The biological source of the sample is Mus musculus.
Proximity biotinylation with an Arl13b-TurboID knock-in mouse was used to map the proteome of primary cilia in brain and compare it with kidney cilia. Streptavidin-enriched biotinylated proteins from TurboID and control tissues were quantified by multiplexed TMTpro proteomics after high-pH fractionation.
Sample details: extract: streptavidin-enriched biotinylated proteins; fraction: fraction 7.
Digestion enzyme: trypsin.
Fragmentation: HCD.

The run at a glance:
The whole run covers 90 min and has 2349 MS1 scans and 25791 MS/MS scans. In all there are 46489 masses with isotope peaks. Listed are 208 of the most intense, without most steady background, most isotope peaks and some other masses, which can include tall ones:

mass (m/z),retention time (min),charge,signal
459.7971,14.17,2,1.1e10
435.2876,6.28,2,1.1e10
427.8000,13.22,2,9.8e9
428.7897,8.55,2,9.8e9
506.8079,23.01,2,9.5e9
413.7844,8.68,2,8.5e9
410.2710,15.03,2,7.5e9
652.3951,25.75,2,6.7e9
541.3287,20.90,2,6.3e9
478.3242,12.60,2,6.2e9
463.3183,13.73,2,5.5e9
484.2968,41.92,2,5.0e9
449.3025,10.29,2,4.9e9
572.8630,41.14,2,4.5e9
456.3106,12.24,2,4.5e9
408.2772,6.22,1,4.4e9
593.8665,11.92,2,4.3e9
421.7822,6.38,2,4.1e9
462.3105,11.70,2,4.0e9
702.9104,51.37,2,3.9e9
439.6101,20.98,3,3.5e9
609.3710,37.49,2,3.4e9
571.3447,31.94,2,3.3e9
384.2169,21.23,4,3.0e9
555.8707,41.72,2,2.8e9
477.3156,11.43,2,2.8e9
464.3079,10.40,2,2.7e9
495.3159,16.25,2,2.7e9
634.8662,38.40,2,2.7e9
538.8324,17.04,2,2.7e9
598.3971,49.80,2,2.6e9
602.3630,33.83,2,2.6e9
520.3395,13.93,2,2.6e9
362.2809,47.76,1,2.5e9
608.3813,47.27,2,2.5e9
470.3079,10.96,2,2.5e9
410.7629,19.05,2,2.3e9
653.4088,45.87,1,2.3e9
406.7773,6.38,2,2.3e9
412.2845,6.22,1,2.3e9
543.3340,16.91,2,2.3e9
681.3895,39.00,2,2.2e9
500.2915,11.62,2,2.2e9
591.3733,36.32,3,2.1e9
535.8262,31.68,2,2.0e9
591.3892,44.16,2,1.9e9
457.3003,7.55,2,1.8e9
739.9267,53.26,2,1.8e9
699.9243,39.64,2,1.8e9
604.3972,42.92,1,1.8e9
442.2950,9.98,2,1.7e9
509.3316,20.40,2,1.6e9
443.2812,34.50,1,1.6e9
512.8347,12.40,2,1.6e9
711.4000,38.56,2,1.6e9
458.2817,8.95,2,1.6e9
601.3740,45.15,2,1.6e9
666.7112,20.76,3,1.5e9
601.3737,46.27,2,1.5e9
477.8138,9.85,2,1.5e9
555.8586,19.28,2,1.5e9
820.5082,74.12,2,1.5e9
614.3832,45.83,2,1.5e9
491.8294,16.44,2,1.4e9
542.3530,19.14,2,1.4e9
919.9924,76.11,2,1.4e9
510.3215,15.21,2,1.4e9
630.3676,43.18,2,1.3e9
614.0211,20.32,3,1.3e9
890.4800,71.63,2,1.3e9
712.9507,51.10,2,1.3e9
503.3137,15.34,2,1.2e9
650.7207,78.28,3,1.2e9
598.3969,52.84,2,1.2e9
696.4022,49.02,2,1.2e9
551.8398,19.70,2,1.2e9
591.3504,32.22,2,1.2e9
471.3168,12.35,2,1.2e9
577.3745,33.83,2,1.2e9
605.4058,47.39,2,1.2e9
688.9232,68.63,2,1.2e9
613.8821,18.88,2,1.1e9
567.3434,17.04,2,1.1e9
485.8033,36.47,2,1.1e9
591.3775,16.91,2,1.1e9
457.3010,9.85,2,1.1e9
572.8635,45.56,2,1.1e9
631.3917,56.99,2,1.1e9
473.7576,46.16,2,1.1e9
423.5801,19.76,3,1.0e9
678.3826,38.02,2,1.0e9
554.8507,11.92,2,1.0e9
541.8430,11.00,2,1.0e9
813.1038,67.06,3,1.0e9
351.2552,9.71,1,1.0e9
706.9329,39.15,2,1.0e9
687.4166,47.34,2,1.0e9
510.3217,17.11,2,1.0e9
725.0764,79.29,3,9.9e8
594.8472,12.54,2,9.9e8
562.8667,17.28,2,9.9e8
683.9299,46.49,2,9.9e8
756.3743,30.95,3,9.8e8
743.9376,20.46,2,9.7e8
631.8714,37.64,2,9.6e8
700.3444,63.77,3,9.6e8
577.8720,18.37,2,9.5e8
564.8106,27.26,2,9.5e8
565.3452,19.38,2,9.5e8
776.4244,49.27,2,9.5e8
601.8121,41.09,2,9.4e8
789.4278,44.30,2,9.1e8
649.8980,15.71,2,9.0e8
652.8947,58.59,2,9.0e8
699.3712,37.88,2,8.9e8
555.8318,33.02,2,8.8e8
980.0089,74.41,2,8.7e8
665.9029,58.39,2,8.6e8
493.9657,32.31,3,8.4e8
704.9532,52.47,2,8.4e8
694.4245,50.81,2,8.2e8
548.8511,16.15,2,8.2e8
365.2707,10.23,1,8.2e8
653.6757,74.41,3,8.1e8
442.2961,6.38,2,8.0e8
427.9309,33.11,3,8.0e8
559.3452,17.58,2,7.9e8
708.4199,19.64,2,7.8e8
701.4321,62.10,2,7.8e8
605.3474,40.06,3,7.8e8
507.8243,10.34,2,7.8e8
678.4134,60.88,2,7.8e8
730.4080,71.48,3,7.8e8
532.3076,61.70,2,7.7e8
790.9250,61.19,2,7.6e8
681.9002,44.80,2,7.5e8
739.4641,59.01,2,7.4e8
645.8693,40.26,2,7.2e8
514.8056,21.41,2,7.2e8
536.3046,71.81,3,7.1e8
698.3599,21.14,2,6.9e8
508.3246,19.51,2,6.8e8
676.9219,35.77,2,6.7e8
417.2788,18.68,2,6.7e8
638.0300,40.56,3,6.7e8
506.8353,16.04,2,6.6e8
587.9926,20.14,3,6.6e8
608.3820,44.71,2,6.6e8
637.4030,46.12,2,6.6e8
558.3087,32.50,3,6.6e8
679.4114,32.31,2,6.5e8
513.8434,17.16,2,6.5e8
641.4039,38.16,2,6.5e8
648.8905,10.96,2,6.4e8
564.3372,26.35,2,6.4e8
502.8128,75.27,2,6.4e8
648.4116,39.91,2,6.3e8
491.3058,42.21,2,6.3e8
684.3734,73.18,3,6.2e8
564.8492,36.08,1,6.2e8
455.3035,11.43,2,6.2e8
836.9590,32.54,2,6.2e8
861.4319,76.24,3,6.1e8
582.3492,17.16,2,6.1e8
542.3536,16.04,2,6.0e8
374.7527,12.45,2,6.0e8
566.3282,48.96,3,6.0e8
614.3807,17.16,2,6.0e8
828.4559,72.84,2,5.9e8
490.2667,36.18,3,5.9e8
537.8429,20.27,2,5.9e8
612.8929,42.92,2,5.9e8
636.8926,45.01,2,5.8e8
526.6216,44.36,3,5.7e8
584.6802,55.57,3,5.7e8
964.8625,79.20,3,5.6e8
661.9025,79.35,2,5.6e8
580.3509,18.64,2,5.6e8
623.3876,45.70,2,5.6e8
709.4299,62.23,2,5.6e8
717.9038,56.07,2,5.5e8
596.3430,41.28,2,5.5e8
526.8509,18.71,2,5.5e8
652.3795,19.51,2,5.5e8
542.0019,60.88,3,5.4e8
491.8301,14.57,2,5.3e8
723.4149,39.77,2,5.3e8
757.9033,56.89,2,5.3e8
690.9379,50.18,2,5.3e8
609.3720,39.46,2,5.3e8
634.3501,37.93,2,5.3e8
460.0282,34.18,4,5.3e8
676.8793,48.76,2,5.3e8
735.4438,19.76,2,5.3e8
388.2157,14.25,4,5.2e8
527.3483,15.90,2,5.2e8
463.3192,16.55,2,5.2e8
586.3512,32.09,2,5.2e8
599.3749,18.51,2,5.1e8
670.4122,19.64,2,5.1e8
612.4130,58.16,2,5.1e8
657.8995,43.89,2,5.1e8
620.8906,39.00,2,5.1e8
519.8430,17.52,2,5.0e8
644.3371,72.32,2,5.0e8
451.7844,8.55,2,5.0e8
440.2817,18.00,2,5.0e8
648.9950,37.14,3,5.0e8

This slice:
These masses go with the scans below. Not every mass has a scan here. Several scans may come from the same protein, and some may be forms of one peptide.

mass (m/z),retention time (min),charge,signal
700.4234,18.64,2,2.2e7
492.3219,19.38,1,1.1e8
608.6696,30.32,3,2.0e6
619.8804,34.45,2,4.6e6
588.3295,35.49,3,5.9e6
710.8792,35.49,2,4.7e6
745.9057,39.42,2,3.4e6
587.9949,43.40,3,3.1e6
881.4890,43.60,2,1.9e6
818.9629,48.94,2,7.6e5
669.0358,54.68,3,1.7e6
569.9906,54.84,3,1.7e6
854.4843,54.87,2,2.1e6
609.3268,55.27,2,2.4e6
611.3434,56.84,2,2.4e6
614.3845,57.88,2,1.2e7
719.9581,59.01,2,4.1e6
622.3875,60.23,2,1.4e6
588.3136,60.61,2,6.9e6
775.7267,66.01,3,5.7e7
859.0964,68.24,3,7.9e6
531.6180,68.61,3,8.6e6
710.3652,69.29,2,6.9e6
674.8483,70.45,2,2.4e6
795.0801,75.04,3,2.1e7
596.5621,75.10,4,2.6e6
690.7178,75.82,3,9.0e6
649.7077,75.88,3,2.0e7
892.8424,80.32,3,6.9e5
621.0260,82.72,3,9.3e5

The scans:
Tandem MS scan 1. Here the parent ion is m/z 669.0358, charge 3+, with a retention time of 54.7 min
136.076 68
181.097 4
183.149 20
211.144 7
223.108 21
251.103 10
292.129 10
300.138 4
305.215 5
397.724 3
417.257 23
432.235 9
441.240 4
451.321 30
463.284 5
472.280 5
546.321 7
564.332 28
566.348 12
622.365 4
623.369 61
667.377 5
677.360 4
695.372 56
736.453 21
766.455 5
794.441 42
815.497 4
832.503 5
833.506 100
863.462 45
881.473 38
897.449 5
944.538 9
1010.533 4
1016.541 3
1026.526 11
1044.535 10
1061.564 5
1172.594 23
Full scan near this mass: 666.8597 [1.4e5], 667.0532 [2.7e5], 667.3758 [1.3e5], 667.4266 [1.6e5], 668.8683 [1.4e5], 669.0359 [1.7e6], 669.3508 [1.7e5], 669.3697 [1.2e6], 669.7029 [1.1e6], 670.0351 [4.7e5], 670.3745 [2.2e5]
Call: [TMTpro]-GTTMVSYQPLGDK[TMTpro] 0.99
Protein: Glutamate decarboxylase 2 (Gad2, P48320)
Ion assignments: imm(Y) at 136.076, int(PL-CO) at 183.149, int(PL) at 211.144, int(SY-CO) at 223.108, int(SY) at 251.103, int(YQ) at 292.129, tag ion at 305.215, y5++ at 417.257, y1 at 451.321, b2 at 463.284, y6-H2O++ at 472.280, b3-H2O at 546.321, b3 at 564.332, y2 at 566.348, y3 at 623.369, a4 at 667.377, b4-H2O at 677.360, b4 at 695.372, y4 at 736.453, b5 at 794.441, y5-H2O at 815.497, y5 at 833.506, b6-H2O at 863.462, b6 at 881.473, y6-NH3 at 944.538, a7 at 1016.541, b7-H2O at 1026.526, b7 at 1044.535, b8 at 1172.594

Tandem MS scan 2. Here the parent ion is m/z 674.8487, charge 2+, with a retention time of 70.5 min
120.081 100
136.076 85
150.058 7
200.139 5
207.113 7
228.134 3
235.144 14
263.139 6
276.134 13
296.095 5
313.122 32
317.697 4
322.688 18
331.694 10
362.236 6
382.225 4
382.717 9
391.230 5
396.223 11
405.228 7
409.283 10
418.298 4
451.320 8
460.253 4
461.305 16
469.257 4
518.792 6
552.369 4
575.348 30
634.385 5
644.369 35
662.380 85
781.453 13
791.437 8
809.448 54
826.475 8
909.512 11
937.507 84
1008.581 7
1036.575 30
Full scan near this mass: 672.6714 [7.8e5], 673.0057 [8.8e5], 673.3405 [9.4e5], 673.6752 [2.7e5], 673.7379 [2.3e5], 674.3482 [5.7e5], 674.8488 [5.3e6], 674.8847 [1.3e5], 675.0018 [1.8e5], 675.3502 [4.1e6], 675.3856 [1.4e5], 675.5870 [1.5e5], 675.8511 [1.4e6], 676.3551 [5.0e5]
Call: [TMTpro]-GVNSFQVYM 0.99
Protein: Dihydropyrimidinase-related protein 1 (Crmp1, P97427)
Ion assignments: imm(F) at 120.081, imm(Y) at 136.076, y1 at 150.058, int(QV-CO) at 200.139, int(QV) at 228.134, int(VY-CO) at 235.144, int(VY) at 263.139, int(FQ) at 276.134, y2 at 313.122, b1 at 362.236, b2 at 461.305, b3 at 575.348, a4 at 634.385, b4-H2O at 644.369, b4 at 662.380, a5 at 781.453, b5-H2O at 791.437, b5 at 809.448, a6 at 909.512, b6 at 937.507, a7 at 1008.581, b7 at 1036.575

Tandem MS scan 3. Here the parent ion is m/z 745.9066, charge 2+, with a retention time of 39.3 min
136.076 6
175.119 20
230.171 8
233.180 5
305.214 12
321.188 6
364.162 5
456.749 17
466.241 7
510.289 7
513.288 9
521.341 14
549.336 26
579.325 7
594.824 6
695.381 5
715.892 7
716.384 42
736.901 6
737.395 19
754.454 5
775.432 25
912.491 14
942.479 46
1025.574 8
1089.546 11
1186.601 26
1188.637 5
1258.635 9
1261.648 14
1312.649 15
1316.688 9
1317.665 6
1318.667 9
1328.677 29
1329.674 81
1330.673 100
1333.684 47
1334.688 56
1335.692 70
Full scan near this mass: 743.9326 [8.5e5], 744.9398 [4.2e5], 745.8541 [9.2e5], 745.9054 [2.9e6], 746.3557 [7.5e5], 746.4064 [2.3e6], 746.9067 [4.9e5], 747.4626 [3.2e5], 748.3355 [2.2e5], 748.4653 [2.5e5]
Call: [TMTpro]-PFPEHLYQR 0.99
Protein: Dihydropyrimidinase-related protein 1 (Crmp1, P97427)
Ion assignments: imm(Y) at 136.076, y1 at 175.119, tag ion at 305.214, int(PEH) at 364.162, b5++ at 456.749, y3 at 466.241, b6++ at 513.288, a2 at 521.341, b2 at 549.336, y4 at 579.325, b7++ at 594.824, y5 at 716.384, precursor-H2O++ at 736.901, precursor-NH3++ at 737.395, b4 at 775.432, b5 at 912.491, y7 at 942.479, b6 at 1025.574, y8 at 1089.546, b7 at 1188.637, b8 at 1316.688

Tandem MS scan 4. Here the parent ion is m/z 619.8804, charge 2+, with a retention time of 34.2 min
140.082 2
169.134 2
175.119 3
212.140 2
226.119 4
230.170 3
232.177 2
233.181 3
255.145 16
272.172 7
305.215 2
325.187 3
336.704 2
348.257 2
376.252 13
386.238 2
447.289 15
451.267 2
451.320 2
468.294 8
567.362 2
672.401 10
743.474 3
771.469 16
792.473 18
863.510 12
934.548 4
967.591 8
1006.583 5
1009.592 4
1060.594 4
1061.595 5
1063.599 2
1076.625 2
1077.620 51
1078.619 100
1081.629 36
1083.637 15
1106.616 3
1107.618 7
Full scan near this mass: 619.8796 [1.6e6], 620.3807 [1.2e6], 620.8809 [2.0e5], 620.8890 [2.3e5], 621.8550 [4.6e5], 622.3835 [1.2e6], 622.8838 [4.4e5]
Call: [TMTpro]-AAPQVPVPR 0.99
Protein: Gamma-tubulin complex component 2 (Tubgcp2, Q921G8)
Ion assignments: y1 at 175.119, y2-NH3 at 255.145, y2 at 272.172, tag ion at 305.215, int(PQV) at 325.187, a1 at 348.257, b1 at 376.252, b2 at 447.289, y4-NH3 at 451.267, y4 at 468.294, y5 at 567.362, b4 at 672.401, a5 at 743.474, b5 at 771.469, y7 at 792.473, y8 at 863.510, b7 at 967.591

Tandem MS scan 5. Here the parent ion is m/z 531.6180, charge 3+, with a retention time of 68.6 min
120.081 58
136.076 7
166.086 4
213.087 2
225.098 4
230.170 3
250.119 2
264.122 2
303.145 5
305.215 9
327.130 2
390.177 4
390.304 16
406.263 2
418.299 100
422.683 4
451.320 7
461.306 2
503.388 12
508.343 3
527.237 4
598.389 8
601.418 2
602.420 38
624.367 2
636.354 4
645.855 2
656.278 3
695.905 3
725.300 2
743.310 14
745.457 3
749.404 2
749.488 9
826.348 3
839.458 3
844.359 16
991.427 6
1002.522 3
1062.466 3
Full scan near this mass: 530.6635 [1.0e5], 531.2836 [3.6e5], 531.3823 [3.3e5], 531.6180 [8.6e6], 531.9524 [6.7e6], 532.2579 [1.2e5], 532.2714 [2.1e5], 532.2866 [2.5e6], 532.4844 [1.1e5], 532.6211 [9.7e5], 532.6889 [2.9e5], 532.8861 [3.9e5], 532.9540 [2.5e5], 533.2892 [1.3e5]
Call: [TMTpro]-LIAFTSEHSHF 0.99
Protein: Glutamate decarboxylase 2 (Gad2, P48320)
Ion assignments: imm(F) at 120.081, y1 at 166.086, int(HS) at 225.098, y4++ at 264.122, y2 at 303.145, tag ion at 305.215, y3 at 390.177, a1 at 390.304, b1 at 418.299, y7++ at 422.683, a2 at 503.388, y4 at 527.237, b3 at 602.420, b9++ at 645.855, y5 at 656.278, y6-H2O at 725.300, y6 at 743.310, b4 at 749.488, y7-H2O at 826.348, y7 at 844.359, y8 at 991.427, y9 at 1062.466

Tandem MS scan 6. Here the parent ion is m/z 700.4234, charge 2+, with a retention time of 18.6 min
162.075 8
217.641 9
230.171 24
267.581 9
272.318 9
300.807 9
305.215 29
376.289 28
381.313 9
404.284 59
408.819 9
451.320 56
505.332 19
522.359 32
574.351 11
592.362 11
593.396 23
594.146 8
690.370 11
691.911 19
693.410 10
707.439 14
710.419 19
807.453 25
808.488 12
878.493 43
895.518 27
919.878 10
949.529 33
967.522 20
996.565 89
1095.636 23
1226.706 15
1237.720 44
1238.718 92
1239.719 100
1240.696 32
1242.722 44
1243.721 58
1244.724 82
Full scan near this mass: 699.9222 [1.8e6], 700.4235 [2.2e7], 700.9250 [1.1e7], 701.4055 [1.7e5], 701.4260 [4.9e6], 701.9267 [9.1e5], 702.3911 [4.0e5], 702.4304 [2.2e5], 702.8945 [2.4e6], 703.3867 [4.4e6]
Call: [TMTpro]-VTSTNAAK[TMTpro] 0.99
Protein: Dihydropyrimidinase-related protein 1 (Crmp1, P97427) (or a close relative)
Ion assignments: tag ion at 305.215, a1 at 376.289, b1 at 404.284, y1 at 451.320, b2 at 505.332, y2 at 522.359, b3-H2O at 574.351, b3 at 592.362, y3 at 593.396, precursor-NH3++ at 691.911, b4 at 693.410, y4 at 707.439, b5 at 807.453, y5 at 808.488, b6 at 878.493, y6 at 895.518, b7 at 949.529, y7 at 996.565

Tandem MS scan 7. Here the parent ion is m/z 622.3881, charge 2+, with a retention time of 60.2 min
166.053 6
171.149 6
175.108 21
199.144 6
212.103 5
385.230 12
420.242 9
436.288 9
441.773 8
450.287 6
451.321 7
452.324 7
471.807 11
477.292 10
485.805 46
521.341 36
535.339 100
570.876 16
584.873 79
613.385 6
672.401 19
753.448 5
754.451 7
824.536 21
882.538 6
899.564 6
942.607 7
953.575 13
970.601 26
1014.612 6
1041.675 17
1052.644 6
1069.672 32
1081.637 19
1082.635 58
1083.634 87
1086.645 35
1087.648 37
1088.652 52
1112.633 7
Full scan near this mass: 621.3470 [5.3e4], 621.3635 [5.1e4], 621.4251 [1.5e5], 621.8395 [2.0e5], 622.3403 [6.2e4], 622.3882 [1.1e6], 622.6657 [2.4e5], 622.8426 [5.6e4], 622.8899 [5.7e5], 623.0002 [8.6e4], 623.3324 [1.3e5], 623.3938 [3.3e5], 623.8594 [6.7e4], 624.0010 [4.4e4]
Call: [TMTpro]-DRLPLAVVG 0.98
Protein: Septin-7 (Septin7, O55131)
Ion assignments: int(VV-CO) at 171.149, y2 at 175.108, int(VV) at 199.144, b4-NH3++ at 385.230, b1 at 420.242, b5-NH3++ at 441.773, b5++ at 450.287, b6-NH3++ at 477.292, b6++ at 485.805, b7++ at 535.339, b8++ at 584.873, precursor-H2O++ at 613.385, b3-NH3 at 672.401, y8 at 824.536, b5-NH3 at 882.538, b5 at 899.564, a6 at 942.607, b6-NH3 at 953.575, b6 at 970.601, a7 at 1041.675, b7-NH3 at 1052.644, b7 at 1069.672

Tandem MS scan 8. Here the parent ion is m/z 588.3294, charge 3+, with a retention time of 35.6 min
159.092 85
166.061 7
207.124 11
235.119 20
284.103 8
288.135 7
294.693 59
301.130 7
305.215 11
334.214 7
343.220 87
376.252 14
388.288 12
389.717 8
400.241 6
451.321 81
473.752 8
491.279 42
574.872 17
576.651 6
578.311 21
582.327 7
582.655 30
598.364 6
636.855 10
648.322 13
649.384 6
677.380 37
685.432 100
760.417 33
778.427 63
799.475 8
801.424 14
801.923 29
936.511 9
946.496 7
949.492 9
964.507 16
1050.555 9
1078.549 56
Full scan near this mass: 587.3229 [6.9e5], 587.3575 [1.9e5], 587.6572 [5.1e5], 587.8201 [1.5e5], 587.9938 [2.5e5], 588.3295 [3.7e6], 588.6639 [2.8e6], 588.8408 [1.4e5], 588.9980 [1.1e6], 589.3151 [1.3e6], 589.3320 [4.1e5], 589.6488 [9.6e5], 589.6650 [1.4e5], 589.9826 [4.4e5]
Call: [TMTpro]-AN[Deamidated]SVTWNPHK[TMTpro] 0.99
Protein: Glutamate decarboxylase 2 (Gad2, P48320) (or a close relative)
Ion assignments: imm(W) at 159.092, int(PH-CO) at 207.124, int(PH) at 235.119, int(TW) at 288.135, y2++ at 294.693, int(WN) at 301.130, tag ion at 305.215, y3++ at 343.220, b1 at 376.252, y4++ at 400.241, y1 at 451.321, b2 at 491.279, b3 at 578.311, precursor-H2O+++ at 582.327, precursor-NH3+++ at 582.655, y8++ at 636.855, b9-NH3++ at 648.322, a4 at 649.384, b4 at 677.380, y3 at 685.432, b5-H2O at 760.417, b5 at 778.427, y4 at 799.475, a6 at 936.511, b6-H2O at 946.496, b6 at 964.507, a7 at 1050.555, b7 at 1078.549

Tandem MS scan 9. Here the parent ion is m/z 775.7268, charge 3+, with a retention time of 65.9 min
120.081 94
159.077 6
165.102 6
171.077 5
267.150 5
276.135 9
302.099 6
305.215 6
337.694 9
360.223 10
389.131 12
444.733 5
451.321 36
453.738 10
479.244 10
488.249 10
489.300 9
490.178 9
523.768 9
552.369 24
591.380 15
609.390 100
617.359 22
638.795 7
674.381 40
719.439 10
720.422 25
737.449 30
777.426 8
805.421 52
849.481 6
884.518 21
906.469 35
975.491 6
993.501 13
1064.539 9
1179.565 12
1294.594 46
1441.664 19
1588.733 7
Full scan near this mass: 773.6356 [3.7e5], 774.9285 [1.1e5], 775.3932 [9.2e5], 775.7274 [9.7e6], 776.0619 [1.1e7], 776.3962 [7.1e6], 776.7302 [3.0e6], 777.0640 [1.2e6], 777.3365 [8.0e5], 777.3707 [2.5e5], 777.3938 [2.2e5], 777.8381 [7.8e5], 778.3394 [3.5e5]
Call: [TMTpro]-PSQGMTSADDFFQGTK[TMTpro] 0.99
Protein: Dihydropyrimidinase-related protein 1 (Crmp1, P97427)
Ion assignments: imm(F) at 120.081, int(SA) at 159.077, int(FQ) at 276.135, int(ADD) at 302.099, tag ion at 305.215, y4-H2O++ at 360.223, int(SADD) at 389.131, y1 at 451.321, b2 at 489.300, y2 at 552.369, y3-H2O at 591.380, y3 at 609.390, b3 at 617.359, b4 at 674.381, y4-H2O at 719.439, y4-NH3 at 720.422, y4 at 737.449, a5 at 777.426, b5 at 805.421, y5 at 884.518, b6 at 906.469, b7-H2O at 975.491, b7 at 993.501, b8 at 1064.539, b9 at 1179.565, b10 at 1294.594, b11 at 1441.664, b12 at 1588.733

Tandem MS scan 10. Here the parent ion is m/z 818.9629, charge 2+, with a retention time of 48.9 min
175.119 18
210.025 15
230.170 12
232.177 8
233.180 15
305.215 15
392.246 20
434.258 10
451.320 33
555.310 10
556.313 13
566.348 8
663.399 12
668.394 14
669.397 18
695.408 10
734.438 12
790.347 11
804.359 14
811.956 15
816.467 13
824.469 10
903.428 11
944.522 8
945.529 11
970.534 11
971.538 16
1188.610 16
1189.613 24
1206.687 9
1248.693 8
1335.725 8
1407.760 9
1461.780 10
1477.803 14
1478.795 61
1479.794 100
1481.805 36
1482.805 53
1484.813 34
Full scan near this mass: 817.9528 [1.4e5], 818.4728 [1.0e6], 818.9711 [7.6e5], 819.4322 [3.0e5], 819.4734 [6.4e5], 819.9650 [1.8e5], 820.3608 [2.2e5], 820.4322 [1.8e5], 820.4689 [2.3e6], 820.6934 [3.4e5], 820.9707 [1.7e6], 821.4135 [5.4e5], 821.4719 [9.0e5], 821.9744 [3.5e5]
Call: [TMTpro]-SYLFQQDK[TMTpro] 0.50
Protein: Glutamate decarboxylase 2 (Gad2, P48320) (or a close relative), if the peptide is right
Ion assignments: tag ion at 305.215, b1 at 392.246, y1 at 451.320, b2 at 555.310, y2 at 566.348, b3 at 668.394

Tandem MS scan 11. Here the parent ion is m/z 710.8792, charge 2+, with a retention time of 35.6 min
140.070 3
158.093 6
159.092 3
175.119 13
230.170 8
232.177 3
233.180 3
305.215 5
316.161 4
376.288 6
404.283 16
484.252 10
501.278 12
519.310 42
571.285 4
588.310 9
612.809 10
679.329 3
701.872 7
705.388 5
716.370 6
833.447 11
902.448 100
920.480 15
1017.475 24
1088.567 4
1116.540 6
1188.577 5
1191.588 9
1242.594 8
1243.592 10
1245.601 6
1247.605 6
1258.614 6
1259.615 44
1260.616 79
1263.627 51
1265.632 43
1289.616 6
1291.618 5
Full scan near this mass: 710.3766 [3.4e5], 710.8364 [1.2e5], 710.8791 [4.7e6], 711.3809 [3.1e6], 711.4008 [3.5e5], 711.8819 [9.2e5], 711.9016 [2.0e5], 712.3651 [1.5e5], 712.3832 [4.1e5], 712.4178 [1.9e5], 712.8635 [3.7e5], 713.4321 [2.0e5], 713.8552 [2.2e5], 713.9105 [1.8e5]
Call: [TMTpro]-VDWQSPAGTR 0.99
Protein: Transmembrane protein 177 (Tmem177, Q8BPE4)
Ion assignments: y1-NH3 at 158.093, imm(W) at 159.092, y1 at 175.119, tag ion at 305.215, y3-NH3 at 316.161, a1 at 376.288, b1 at 404.283, y5-NH3 at 484.252, y5 at 501.278, b2 at 519.310, y6-NH3 at 571.285, y6 at 588.310, precursor-H2O++ at 701.872, b3 at 705.388, y7 at 716.370, b4 at 833.447, y8 at 902.448, b5 at 920.480, y9 at 1017.475, b7 at 1088.567

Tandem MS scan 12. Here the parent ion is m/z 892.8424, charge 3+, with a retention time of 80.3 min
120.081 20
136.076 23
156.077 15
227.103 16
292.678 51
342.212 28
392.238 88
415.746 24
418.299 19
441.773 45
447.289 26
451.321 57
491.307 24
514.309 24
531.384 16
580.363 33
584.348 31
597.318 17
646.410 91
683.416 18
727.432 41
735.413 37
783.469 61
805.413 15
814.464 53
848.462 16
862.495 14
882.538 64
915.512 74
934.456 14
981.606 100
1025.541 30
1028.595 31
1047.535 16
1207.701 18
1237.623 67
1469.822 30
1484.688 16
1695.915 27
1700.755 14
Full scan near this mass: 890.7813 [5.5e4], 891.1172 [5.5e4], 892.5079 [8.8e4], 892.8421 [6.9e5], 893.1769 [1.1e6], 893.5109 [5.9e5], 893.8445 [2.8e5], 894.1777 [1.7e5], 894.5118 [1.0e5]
Call: [TMTpro]-IIDHVVPEPGSSLLTSFEK[TMTpro] 0.99
Protein: Dihydropyrimidinase-related protein 1 (Crmp1, P97427)
Ion assignments: imm(F) at 120.081, int(PE) at 227.103, b4++ at 392.238, b1 at 418.299, b5++ at 441.773, y1 at 451.321, b6++ at 491.307, b2 at 531.384, y2 at 580.363, b3 at 646.410, y3 at 727.432, y11++ at 735.413, b4 at 783.469, y4 at 814.464, y13++ at 848.462, b5 at 882.538, y5 at 915.512, b6 at 981.606, y6 at 1028.595, b8 at 1207.701, y11 at 1469.822, y13 at 1695.915

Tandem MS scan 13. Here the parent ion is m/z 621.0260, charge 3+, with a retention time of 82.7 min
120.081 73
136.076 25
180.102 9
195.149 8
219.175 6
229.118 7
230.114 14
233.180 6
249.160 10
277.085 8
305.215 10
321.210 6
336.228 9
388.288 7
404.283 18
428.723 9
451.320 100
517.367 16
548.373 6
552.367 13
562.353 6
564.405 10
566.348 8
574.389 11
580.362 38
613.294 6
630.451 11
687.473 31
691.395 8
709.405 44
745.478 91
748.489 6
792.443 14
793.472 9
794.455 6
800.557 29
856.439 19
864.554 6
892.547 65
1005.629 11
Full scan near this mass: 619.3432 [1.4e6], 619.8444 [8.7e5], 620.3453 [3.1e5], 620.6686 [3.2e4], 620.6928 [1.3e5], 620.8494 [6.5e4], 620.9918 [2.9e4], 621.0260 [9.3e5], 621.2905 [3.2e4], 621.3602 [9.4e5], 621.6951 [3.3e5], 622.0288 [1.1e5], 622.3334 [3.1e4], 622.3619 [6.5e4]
Call: [TMTpro]-VLLDFLM[Oxidation]EEK[TMTpro] 0.99
Protein: Gamma-tubulin complex component 2 (Tubgcp2, Q921G8)
Ion assignments: imm(F) at 120.081, int(LD) at 229.118, int(M[Oxidation]E) at 277.085, tag ion at 305.215, b1 at 404.283, y4++ at 428.723, y1 at 451.320, b2 at 517.367, y2-H2O at 562.353, y2 at 580.362, b3 at 630.451, y3-H2O at 691.395, y3 at 709.405, b4 at 745.478, y4-CH4SO at 792.443, y4 at 856.439, a5 at 864.554, b5 at 892.547, b6 at 1005.629

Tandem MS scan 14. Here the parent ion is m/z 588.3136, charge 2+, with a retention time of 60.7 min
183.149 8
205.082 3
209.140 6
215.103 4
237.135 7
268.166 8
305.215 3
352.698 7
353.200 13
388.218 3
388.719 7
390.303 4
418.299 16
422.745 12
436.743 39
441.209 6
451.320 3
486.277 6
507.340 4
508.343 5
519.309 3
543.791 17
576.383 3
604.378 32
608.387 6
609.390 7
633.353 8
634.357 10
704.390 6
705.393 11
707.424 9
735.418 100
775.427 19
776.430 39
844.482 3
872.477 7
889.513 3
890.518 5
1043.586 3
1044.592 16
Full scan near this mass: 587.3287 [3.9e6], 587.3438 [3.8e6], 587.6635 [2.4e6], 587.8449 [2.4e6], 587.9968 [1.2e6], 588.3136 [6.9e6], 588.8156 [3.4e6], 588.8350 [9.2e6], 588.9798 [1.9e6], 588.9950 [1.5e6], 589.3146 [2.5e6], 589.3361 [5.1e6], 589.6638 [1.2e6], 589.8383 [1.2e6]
Call: [TMTpro]-IWMHVDA 0.98
Protein: Glutamate decarboxylase 2 (Gad2, P48320)
Ion assignments: y2 at 205.082, int(HV-CO) at 209.140, int(VD) at 215.103, int(HV) at 237.135, tag ion at 305.215, a1 at 390.303, b1 at 418.299, b4++ at 436.743, y4 at 441.209, b5++ at 486.277, b6++ at 543.791, a2 at 576.383, b2 at 604.378, a3 at 707.424, b3 at 735.418, a4 at 844.482, b4 at 872.477

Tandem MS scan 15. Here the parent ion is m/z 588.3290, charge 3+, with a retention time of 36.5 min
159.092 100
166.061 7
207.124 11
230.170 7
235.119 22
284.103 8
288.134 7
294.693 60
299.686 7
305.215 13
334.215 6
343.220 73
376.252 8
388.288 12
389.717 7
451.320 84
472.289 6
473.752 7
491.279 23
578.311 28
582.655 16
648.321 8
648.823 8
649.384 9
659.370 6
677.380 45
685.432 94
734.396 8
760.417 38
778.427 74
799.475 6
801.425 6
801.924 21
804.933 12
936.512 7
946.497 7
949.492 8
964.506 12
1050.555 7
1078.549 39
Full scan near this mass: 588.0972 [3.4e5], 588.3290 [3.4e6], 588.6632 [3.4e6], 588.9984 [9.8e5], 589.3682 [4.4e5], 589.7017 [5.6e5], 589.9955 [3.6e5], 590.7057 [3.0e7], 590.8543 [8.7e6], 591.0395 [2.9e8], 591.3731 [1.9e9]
Same precursor as scan 8. Shared peaks include that scan's b5, b6, b7, y1, y2++, y3, y3++ and y4.
Call: [TMTpro]-AN[Deamidated]SVTWNPHK[TMTpro] 0.99
Protein: Glutamate decarboxylase 2 (Gad2, P48320) (or a close relative)
Ion assignments: imm(W) at 159.092, int(PH-CO) at 207.124, int(PH) at 235.119, int(TW) at 288.134, y2++ at 294.693, tag ion at 305.215, y3++ at 343.220, b1 at 376.252, y1 at 451.320, b2 at 491.279, b3 at 578.311, precursor-NH3+++ at 582.655, b9-NH3++ at 648.321, b9-NH3++ 13C at 648.823, a4 at 649.384, b4-H2O at 659.370, b4 at 677.380, y3 at 685.432, b5-H2O at 760.417, b5 at 778.427, y4 at 799.475, a6 at 936.512, b6-H2O at 946.497, b6 at 964.506, a7 at 1050.555, b7 at 1078.549

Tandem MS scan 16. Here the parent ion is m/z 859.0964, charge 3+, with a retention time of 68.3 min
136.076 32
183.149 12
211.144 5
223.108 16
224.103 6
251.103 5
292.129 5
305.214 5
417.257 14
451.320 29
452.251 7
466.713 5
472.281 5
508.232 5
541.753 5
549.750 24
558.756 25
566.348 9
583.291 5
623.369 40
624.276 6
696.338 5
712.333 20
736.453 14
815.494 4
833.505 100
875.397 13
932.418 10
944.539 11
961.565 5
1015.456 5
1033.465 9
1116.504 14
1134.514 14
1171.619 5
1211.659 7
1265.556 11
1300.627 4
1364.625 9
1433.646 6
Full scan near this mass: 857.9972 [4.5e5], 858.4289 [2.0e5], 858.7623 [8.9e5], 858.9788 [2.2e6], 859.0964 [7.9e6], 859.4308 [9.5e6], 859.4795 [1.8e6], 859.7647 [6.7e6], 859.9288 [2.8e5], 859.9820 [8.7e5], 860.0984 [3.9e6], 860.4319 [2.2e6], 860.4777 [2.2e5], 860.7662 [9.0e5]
Relative to scan 1, the neutral mass is about 570.18 Da heavier. The peaks in common include that scan's y1, y2, y3, y4, y5 and y5++. Shifted by that mass: scan 1's b2 to 1033.465 (b6 here), b3 to 1134.514 (b7 here), b4 to 1265.556 (b8 here), b5 to 1364.625 (b9 here).
Call: [TMTpro]-M[Oxidation]MEYGTTMVSYQPLGDK[TMTpro] 0.85 / [TMTpro]-MM[Oxidation]EYGTTMVSYQPLGDK[TMTpro] 0.15
Protein: Glutamate decarboxylase 2 (Gad2, P48320)
Ion assignments, assuming the first: imm(Y) at 136.076, int(PL-CO) at 183.149, int(PL) at 211.144, int(SY-CO) at 223.108, int(SY) at 251.103, int(YQ) at 292.129, tag ion at 305.214, y5++ at 417.257, y1 at 451.320, b1 at 452.251, y6-H2O++ at 472.281, y2 at 566.348, b2 at 583.291, y3 at 623.369, b3 at 712.333, y4 at 736.453, y5-H2O at 815.494, y5 at 833.505, b4 at 875.397, b5 at 932.418, y6-NH3 at 944.539, y6 at 961.565, b6-H2O at 1015.456, b6 at 1033.465, b7-H2O at 1116.504, b7 at 1134.514, y8 at 1211.659, b8 at 1265.556, b9-CH4SO at 1300.627, b9 at 1364.625, b10-H2O at 1433.646

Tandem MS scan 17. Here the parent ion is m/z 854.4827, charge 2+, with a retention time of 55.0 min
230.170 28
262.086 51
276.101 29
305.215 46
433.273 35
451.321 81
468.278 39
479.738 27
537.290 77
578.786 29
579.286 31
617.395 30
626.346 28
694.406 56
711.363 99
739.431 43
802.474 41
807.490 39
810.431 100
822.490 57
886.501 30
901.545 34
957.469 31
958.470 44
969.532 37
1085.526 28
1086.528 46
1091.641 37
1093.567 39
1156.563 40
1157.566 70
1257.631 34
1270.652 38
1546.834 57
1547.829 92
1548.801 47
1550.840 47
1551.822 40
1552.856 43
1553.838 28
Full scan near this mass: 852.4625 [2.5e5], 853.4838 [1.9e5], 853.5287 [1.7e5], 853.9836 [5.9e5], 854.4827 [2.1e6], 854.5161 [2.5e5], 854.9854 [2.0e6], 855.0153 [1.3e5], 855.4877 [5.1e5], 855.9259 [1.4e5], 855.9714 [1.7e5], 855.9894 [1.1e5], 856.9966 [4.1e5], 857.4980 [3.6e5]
Call: [TMTpro]-ASYLFQQDK[TMTpro] 0.99
Protein: Glutamate decarboxylase 2 (Gad2, P48320) (or a close relative)
Ion assignments: tag ion at 305.215, y1 at 451.321, b3 at 626.346, y3 at 694.406, b4 at 739.431, b5 at 886.501, y5 at 969.532

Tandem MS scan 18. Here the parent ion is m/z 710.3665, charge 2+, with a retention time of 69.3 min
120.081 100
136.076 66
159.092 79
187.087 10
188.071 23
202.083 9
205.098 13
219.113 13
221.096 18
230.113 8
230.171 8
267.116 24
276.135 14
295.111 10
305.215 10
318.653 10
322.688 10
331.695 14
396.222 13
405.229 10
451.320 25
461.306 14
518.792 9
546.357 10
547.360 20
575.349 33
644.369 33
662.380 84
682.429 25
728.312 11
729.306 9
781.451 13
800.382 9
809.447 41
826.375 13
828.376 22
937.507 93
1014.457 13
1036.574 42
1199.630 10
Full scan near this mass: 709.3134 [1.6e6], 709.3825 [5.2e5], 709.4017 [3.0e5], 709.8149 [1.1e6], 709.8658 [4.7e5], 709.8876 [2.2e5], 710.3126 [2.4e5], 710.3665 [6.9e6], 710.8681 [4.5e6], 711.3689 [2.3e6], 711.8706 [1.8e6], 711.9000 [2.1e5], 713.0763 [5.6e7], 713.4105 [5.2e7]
Relative to scan 2, the neutral mass is about 71.04 Da heavier. Shared peaks include that scan's b2, b3, b4, b5, b6 and b7. Shifted by that mass: scan 2's y1 to 221.096 (y2 here).
Call: [TMTpro]-GVNSFQVYMA 0.99
Protein: Dihydropyrimidinase-related protein 1 (Crmp1, P97427)
Ion assignments: imm(F) at 120.081, imm(Y) at 136.076, int(NS) at 202.083, y2 at 221.096, int(YM-CO) at 267.116, int(FQ) at 276.135, int(YM) at 295.111, tag ion at 305.215, b2 at 461.306, b3 at 575.349, b4-H2O at 644.369, b4 at 662.380, a5 at 781.451, b5 at 809.447, b6 at 937.507, b7 at 1036.574, b8 at 1199.630

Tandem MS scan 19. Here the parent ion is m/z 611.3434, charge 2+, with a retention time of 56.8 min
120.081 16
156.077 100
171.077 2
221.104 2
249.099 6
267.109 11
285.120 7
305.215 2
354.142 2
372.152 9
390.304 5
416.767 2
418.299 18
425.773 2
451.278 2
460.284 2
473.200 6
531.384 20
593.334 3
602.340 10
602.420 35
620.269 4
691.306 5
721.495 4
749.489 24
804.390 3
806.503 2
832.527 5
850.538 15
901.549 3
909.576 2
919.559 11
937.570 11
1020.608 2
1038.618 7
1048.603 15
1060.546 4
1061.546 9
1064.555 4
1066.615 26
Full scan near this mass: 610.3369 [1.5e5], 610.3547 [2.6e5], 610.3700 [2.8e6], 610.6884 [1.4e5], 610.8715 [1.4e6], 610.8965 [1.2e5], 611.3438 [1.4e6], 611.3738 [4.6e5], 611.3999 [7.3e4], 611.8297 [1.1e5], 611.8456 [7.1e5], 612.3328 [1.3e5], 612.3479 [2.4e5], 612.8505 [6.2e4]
Relative to scan 5, this peptide measures about 371.16 Da lighter. Recurring here: scan 5's b1, b3 and b4. Shifted by that mass: scan 5's y4 to 156.077 (y1 here), y5 to 285.120 (y2 here), y6 to 372.152 (y3 here), y7 to 473.200 (y4 here), y8 to 620.269 (y5 here).
Call: [TMTpro]-LIAFTSEH 0.99
Protein: Glutamate decarboxylase 2 (Gad2, P48320)
Ion assignments: imm(F) at 120.081, y1 at 156.077, y2-H2O at 267.109, y2 at 285.120, tag ion at 305.215, y3-H2O at 354.142, y3 at 372.152, a1 at 390.304, b1 at 418.299, y4 at 473.200, b2 at 531.384, precursor-H2O++ at 602.340, b3 at 602.420, y5 at 620.269, y6 at 691.306, a4 at 721.495, b4 at 749.489, y7 at 804.390, b5-H2O at 832.527, b5 at 850.538, a6 at 909.576, b6-H2O at 919.559, b6 at 937.570, a7 at 1038.618, b7-H2O at 1048.603, b7 at 1066.615

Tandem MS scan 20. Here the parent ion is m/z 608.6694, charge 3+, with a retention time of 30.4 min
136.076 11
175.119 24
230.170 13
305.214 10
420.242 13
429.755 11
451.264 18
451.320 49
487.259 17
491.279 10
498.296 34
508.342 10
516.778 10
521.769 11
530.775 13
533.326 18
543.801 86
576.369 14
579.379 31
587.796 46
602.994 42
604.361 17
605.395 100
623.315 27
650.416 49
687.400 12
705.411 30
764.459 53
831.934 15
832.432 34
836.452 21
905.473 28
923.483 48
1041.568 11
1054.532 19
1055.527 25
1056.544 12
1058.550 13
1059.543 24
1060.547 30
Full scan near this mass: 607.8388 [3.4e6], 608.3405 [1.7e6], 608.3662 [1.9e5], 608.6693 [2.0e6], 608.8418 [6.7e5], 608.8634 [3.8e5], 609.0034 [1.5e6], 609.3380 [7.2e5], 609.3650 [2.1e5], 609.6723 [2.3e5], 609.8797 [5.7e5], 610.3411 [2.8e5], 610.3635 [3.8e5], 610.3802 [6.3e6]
Call: [TMTpro]-DALTMSHNAQK[TMTpro] 0.99
Protein: Transmembrane protein 177 (Tmem177, Q8BPE4)
Ion assignments: tag ion at 305.214, b1 at 420.242, y5++ at 451.264, y1 at 451.320, b2 at 491.279, b7-H2O++ at 521.769, b7++ at 530.775, a3 at 576.369, y2 at 579.379, b8++ at 587.796, precursor-NH3+++ at 602.994, b3 at 604.361, b9++ at 623.315, y3 at 650.416, b4-H2O at 687.400, b4 at 705.411, y4 at 764.459, b5 at 836.452, b6-H2O at 905.473, b6 at 923.483, b7 at 1060.547

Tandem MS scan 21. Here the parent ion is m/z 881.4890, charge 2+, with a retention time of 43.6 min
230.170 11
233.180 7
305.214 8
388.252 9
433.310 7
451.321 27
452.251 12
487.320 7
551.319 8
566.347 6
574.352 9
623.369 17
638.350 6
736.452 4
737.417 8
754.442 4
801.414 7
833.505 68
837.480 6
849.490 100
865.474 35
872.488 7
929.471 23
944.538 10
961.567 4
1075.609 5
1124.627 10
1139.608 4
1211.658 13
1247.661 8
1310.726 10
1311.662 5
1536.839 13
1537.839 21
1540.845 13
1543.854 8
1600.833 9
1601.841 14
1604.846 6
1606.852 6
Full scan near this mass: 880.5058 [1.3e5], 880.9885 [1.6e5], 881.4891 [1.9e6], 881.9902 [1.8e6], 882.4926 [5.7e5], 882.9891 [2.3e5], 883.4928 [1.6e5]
Compared with scan 16, the neutral mass is about 813.30 Da lighter. Shared peaks include scan 16's b1, y1, y2, y3, y4, y5, y6 and y8. Moved by the same mass: scan 16's b9 to 551.319 (b2 here).
Call: [TMTpro]-M[Oxidation]VSYQPLGDK[TMTpro] 0.99
Protein: Glutamate decarboxylase 2 (Gad2, P48320)
Ion assignments: tag ion at 305.214, y1-H2O at 433.310, y1 at 451.321, b1 at 452.251, b2-CH4SO at 487.320, b2 at 551.319, y2 at 566.347, b3-CH4SO at 574.352, y3 at 623.369, b3 at 638.350, y4 at 736.452, b4-CH4SO at 737.417, b4 at 801.414, y5 at 833.505, precursor-CH4SO++ at 849.490, b5-CH4SO at 865.474, precursor-H2O++ at 872.488, b5 at 929.471, y6-NH3 at 944.538, y6 at 961.567, b7-CH4SO at 1075.609, y7 at 1124.627, b7 at 1139.608, y8 at 1211.658, b9-CH4SO at 1247.661, y9 at 1310.726, b9 at 1311.662

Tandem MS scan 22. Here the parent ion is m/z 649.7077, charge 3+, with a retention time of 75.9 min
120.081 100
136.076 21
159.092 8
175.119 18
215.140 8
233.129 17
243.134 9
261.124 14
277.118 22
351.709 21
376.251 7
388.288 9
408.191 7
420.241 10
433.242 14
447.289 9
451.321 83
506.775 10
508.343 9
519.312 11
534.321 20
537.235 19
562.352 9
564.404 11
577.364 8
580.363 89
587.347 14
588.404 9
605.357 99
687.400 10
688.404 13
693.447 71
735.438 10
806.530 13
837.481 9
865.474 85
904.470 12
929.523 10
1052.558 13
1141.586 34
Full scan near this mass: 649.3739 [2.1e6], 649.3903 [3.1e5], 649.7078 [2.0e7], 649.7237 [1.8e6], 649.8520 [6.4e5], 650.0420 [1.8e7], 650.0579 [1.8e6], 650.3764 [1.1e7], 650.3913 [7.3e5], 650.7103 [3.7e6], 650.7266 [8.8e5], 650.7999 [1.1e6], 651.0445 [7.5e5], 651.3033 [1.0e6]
Call: [TMTpro]-AASAPYFEILEK[TMTpro] 0.99
Protein: Gamma-tubulin complex component 2 (Tubgcp2, Q921G8)
Ion assignments: imm(F) at 120.081, imm(Y) at 136.076, int(EI-CO) at 215.140, int(PY-CO) at 233.129, int(EI) at 243.134, int(PY) at 261.124, int(FE) at 277.118, b1 at 376.251, int(PYF) at 408.191, b2 at 447.289, y1 at 451.321, b3 at 534.321, int(PYFE) at 537.235, y2-H2O at 562.352, a4 at 577.364, y2 at 580.363, b4-H2O at 587.347, b4 at 605.357, y3 at 693.447, y4 at 806.530, a6 at 837.481, b6 at 865.474, b8 at 1141.586

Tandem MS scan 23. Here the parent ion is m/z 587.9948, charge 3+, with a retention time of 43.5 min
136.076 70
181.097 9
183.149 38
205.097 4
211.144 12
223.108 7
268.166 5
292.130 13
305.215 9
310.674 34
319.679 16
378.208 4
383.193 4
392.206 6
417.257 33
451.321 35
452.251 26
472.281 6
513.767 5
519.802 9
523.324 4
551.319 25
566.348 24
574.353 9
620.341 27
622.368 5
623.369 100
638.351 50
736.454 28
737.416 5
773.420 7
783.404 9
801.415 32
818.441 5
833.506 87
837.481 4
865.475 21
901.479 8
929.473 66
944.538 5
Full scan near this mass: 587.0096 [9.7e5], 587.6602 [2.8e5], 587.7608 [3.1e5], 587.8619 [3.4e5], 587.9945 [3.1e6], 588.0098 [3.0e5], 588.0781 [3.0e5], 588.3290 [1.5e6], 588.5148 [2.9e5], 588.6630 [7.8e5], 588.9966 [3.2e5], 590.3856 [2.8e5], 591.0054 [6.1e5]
The same neutral mass as scan 21, at another charge and at about the same time. The peaks in common include that scan's b3, b4, b5, y1, y2, y3, y4 and y5.
Call: [TMTpro]-M[Oxidation]VSYQPLGDK[TMTpro] 0.99
Protein: Glutamate decarboxylase 2 (Gad2, P48320)
Ion assignments: imm(Y) at 136.076, int(PL-CO) at 183.149, int(PL) at 211.144, int(PLG) at 268.166, int(YQ) at 292.130, tag ion at 305.215, int(PLGD) at 383.193, y5++ at 417.257, y1 at 451.321, b1 at 452.251, y6-H2O++ at 472.281, a2 at 523.324, b2 at 551.319, y2 at 566.348, b3-CH4SO at 574.353, b3-H2O at 620.341, y3 at 623.369, b3 at 638.351, y4 at 736.454, b4-CH4SO at 737.416, a4 at 773.420, b4-H2O at 783.404, b4 at 801.415, y5 at 833.506, b5-CH4SO at 865.475, a5 at 901.479, b5 at 929.473, y6-NH3 at 944.538

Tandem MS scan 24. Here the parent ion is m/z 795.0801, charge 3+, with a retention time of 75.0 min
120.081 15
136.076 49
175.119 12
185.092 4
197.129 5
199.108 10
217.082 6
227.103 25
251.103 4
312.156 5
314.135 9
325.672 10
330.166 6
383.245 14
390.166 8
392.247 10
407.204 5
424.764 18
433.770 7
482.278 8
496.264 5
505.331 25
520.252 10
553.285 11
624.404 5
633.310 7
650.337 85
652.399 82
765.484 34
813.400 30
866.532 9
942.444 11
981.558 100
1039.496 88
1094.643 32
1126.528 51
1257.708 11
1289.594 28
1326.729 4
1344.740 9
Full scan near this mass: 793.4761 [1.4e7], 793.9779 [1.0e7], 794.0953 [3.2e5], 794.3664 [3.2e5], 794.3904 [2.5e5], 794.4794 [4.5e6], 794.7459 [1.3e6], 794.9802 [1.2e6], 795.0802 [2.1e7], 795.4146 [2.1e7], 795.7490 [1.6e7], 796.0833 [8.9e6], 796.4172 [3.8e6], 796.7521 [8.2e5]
Call: [TMTpro]-SLFLTDLYSPEYPGPSHR 0.99
Protein: Septin-7 (Septin7, O55131)
Ion assignments: imm(F) at 120.081, imm(Y) at 136.076, y1 at 175.119, int(SP) at 185.092, int(PE-CO) at 199.108, int(TD) at 217.082, int(PE) at 227.103, int(YS) at 251.103, int(LTD-H2O) at 312.156, int(SPE) at 314.135, y6++ at 325.672, int(LTD) at 330.166, int(PEY) at 390.166, b1 at 392.247, y7++ at 407.204, y4 at 496.264, b2 at 505.331, y9++ at 520.252, y5 at 553.285, a3 at 624.404, y6-NH3 at 633.310, y6 at 650.337, b3 at 652.399, b4 at 765.484, y7 at 813.400, b5 at 866.532, y8 at 942.444, b6 at 981.558, y9 at 1039.496, b7 at 1094.643, y10 at 1126.528, b8 at 1257.708, y11 at 1289.594, b9-H2O at 1326.729, b9 at 1344.740

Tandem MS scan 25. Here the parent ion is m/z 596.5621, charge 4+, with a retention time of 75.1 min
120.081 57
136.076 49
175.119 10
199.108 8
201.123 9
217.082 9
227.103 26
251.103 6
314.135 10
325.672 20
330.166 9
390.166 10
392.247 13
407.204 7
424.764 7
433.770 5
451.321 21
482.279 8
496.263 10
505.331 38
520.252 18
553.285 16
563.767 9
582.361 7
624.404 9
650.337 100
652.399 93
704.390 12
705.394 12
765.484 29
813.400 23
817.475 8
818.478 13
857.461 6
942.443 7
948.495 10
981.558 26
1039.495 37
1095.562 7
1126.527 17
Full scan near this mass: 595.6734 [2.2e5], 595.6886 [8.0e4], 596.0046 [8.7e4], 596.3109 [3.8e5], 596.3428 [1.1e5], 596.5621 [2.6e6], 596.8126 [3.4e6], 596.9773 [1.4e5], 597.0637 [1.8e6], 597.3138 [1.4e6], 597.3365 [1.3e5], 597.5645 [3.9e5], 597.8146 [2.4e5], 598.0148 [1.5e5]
The same neutral mass as scan 24, in a different charge state and at about the same time. Recurring here: that scan's y6, y6++, y7, y7++, y8, y9, y9++ and y10.
Call: [TMTpro]-SLFLTDLYSPEYPGPSHR 0.99
Protein: Septin-7 (Septin7, O55131)
Ion assignments: imm(F) at 120.081, imm(Y) at 136.076, y1 at 175.119, int(PE-CO) at 199.108, int(TD) at 217.082, int(PE) at 227.103, int(YS) at 251.103, int(SPE) at 314.135, y6++ at 325.672, int(LTD) at 330.166, int(PEY) at 390.166, b1 at 392.247, y7++ at 407.204, y4 at 496.263, b2 at 505.331, y9++ at 520.252, y5 at 553.285, y10++ at 563.767, a3 at 624.404, y6 at 650.337, b3 at 652.399, b4 at 765.484, y7 at 813.400, y8 at 942.443, b6 at 981.558, y9 at 1039.495, y10 at 1126.527

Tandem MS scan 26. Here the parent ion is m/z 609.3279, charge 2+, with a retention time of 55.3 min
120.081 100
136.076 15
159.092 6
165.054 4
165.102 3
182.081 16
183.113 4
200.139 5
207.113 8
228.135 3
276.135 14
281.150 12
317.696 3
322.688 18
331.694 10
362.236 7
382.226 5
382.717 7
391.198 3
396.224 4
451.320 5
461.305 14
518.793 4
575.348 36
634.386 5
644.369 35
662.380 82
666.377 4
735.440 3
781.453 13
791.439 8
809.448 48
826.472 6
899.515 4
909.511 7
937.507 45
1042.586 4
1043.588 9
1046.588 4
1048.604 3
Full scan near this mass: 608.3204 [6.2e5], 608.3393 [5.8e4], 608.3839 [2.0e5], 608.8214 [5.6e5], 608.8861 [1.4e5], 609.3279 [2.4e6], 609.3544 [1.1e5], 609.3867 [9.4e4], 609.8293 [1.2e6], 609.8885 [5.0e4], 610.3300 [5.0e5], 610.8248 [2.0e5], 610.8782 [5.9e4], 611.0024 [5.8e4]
Compared with scan 2, this peptide measures about 131.04 Da lighter. The peaks in common include that scan's b1, b2, b3, b4, b5 and b6. Moved by the same mass: scan 2's y2 to 182.081 (y1 here).
Call: [TMTpro]-GVNSFQVY 0.99
Protein: Dihydropyrimidinase-related protein 1 (Crmp1, P97427)
Ion assignments: imm(F) at 120.081, imm(Y) at 136.076, y1 at 182.081, int(QV-CO) at 200.139, int(QV) at 228.135, int(FQ) at 276.135, y2 at 281.150, b1 at 362.236, y3-H2O at 391.198, b2 at 461.305, b3 at 575.348, a4 at 634.386, b4-H2O at 644.369, b4 at 662.380, a5 at 781.453, b5-H2O at 791.439, b5 at 809.448, a6 at 909.511, b6 at 937.507

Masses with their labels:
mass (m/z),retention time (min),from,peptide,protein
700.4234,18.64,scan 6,[TMTpro]-VTSTNAAK[TMTpro],Crmp1 (or a close relative)
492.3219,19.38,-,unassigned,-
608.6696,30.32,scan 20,[TMTpro]-DALTMSHNAQK[TMTpro],Tmem177
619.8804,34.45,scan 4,[TMTpro]-AAPQVPVPR,Tubgcp2
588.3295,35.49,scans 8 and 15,[TMTpro]-AN[Deamidated]SVTWNPHK[TMTpro],Gad2 (or a close relative)
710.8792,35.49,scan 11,[TMTpro]-VDWQSPAGTR,Tmem177
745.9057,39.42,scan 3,[TMTpro]-PFPEHLYQR,Crmp1
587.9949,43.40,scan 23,[TMTpro]-M[Oxidation]VSYQPLGDK[TMTpro],Gad2
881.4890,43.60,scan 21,[TMTpro]-M[Oxidation]VSYQPLGDK[TMTpro],Gad2
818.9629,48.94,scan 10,[TMTpro]-SYLFQQDK[TMTpro] (uncertain),"Gad2 (or a close relative), if the peptide is right"
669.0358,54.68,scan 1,[TMTpro]-GTTMVSYQPLGDK[TMTpro],Gad2
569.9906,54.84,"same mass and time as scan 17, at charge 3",[TMTpro]-ASYLFQQDK[TMTpro],Gad2 (or a close relative)
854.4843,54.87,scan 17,[TMTpro]-ASYLFQQDK[TMTpro],Gad2 (or a close relative)
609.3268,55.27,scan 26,[TMTpro]-GVNSFQVY,Crmp1
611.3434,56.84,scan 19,[TMTpro]-LIAFTSEH,Gad2
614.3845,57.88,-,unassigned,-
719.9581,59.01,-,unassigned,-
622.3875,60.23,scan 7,[TMTpro]-DRLPLAVVG,Septin7
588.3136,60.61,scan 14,[TMTpro]-IWMHVDA,Gad2
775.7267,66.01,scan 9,[TMTpro]-PSQGMTSADDFFQGTK[TMTpro],Crmp1
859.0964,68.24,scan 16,[TMTpro]-M[Oxidation]MEYGTTMVSYQPLGDK[TMTpro] (site uncertain),Gad2
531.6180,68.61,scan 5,[TMTpro]-LIAFTSEHSHF,Gad2
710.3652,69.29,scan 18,[TMTpro]-GVNSFQVYMA,Crmp1
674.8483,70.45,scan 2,[TMTpro]-GVNSFQVYM,Crmp1
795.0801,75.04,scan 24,[TMTpro]-SLFLTDLYSPEYPGPSHR,Septin7
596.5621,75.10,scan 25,[TMTpro]-SLFLTDLYSPEYPGPSHR,Septin7
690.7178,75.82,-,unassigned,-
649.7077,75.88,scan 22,[TMTpro]-AASAPYFEILEK[TMTpro],Tubgcp2
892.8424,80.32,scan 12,[TMTpro]-IIDHVVPEPGSSLLTSFEK[TMTpro],Crmp1
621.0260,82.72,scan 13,[TMTpro]-VLLDFLM[Oxidation]EEK[TMTpro],Tubgcp2

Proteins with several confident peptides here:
- Scans 1, 5, 8, 14, 15, 16, 17, 19, 21 and 23: 8 peptides of Glutamate decarboxylase 2 (Gad2, P48320). These scans cover residues 273-283, 359-365, 387-396, 423-431 and 537-553 of its 585 residues. 2 of the peptides could also come from a close relative. Scan 10 may belong here too.
- Scans 2, 3, 6, 9, 12, 18 and 26: 7 peptides of Dihydropyrimidinase-related protein 1 (Crmp1, P97427). These scans cover residues 79-94, 104-122, 160-169, 383-390 and 473-481 of its 572 residues. 1 of the peptides could also come from a close relative.
- Scans 4, 13 and 22: 3 peptides of Gamma-tubulin complex component 2 (Tubgcp2, Q921G8). These scans cover residues 382-393, 498-507 and 883-891 of its 905 residues.
- Scans 7, 24 and 25: 2 peptides of Septin-7 (Septin7, O55131). These scans cover residues 68-85 and 241-249 of its 436 residues.
- Scans 11 and 20: 2 peptides of Transmembrane protein 177 (Tmem177, Q8BPE4). These scans cover residues 129-138 and 141-151 of its 311 residues.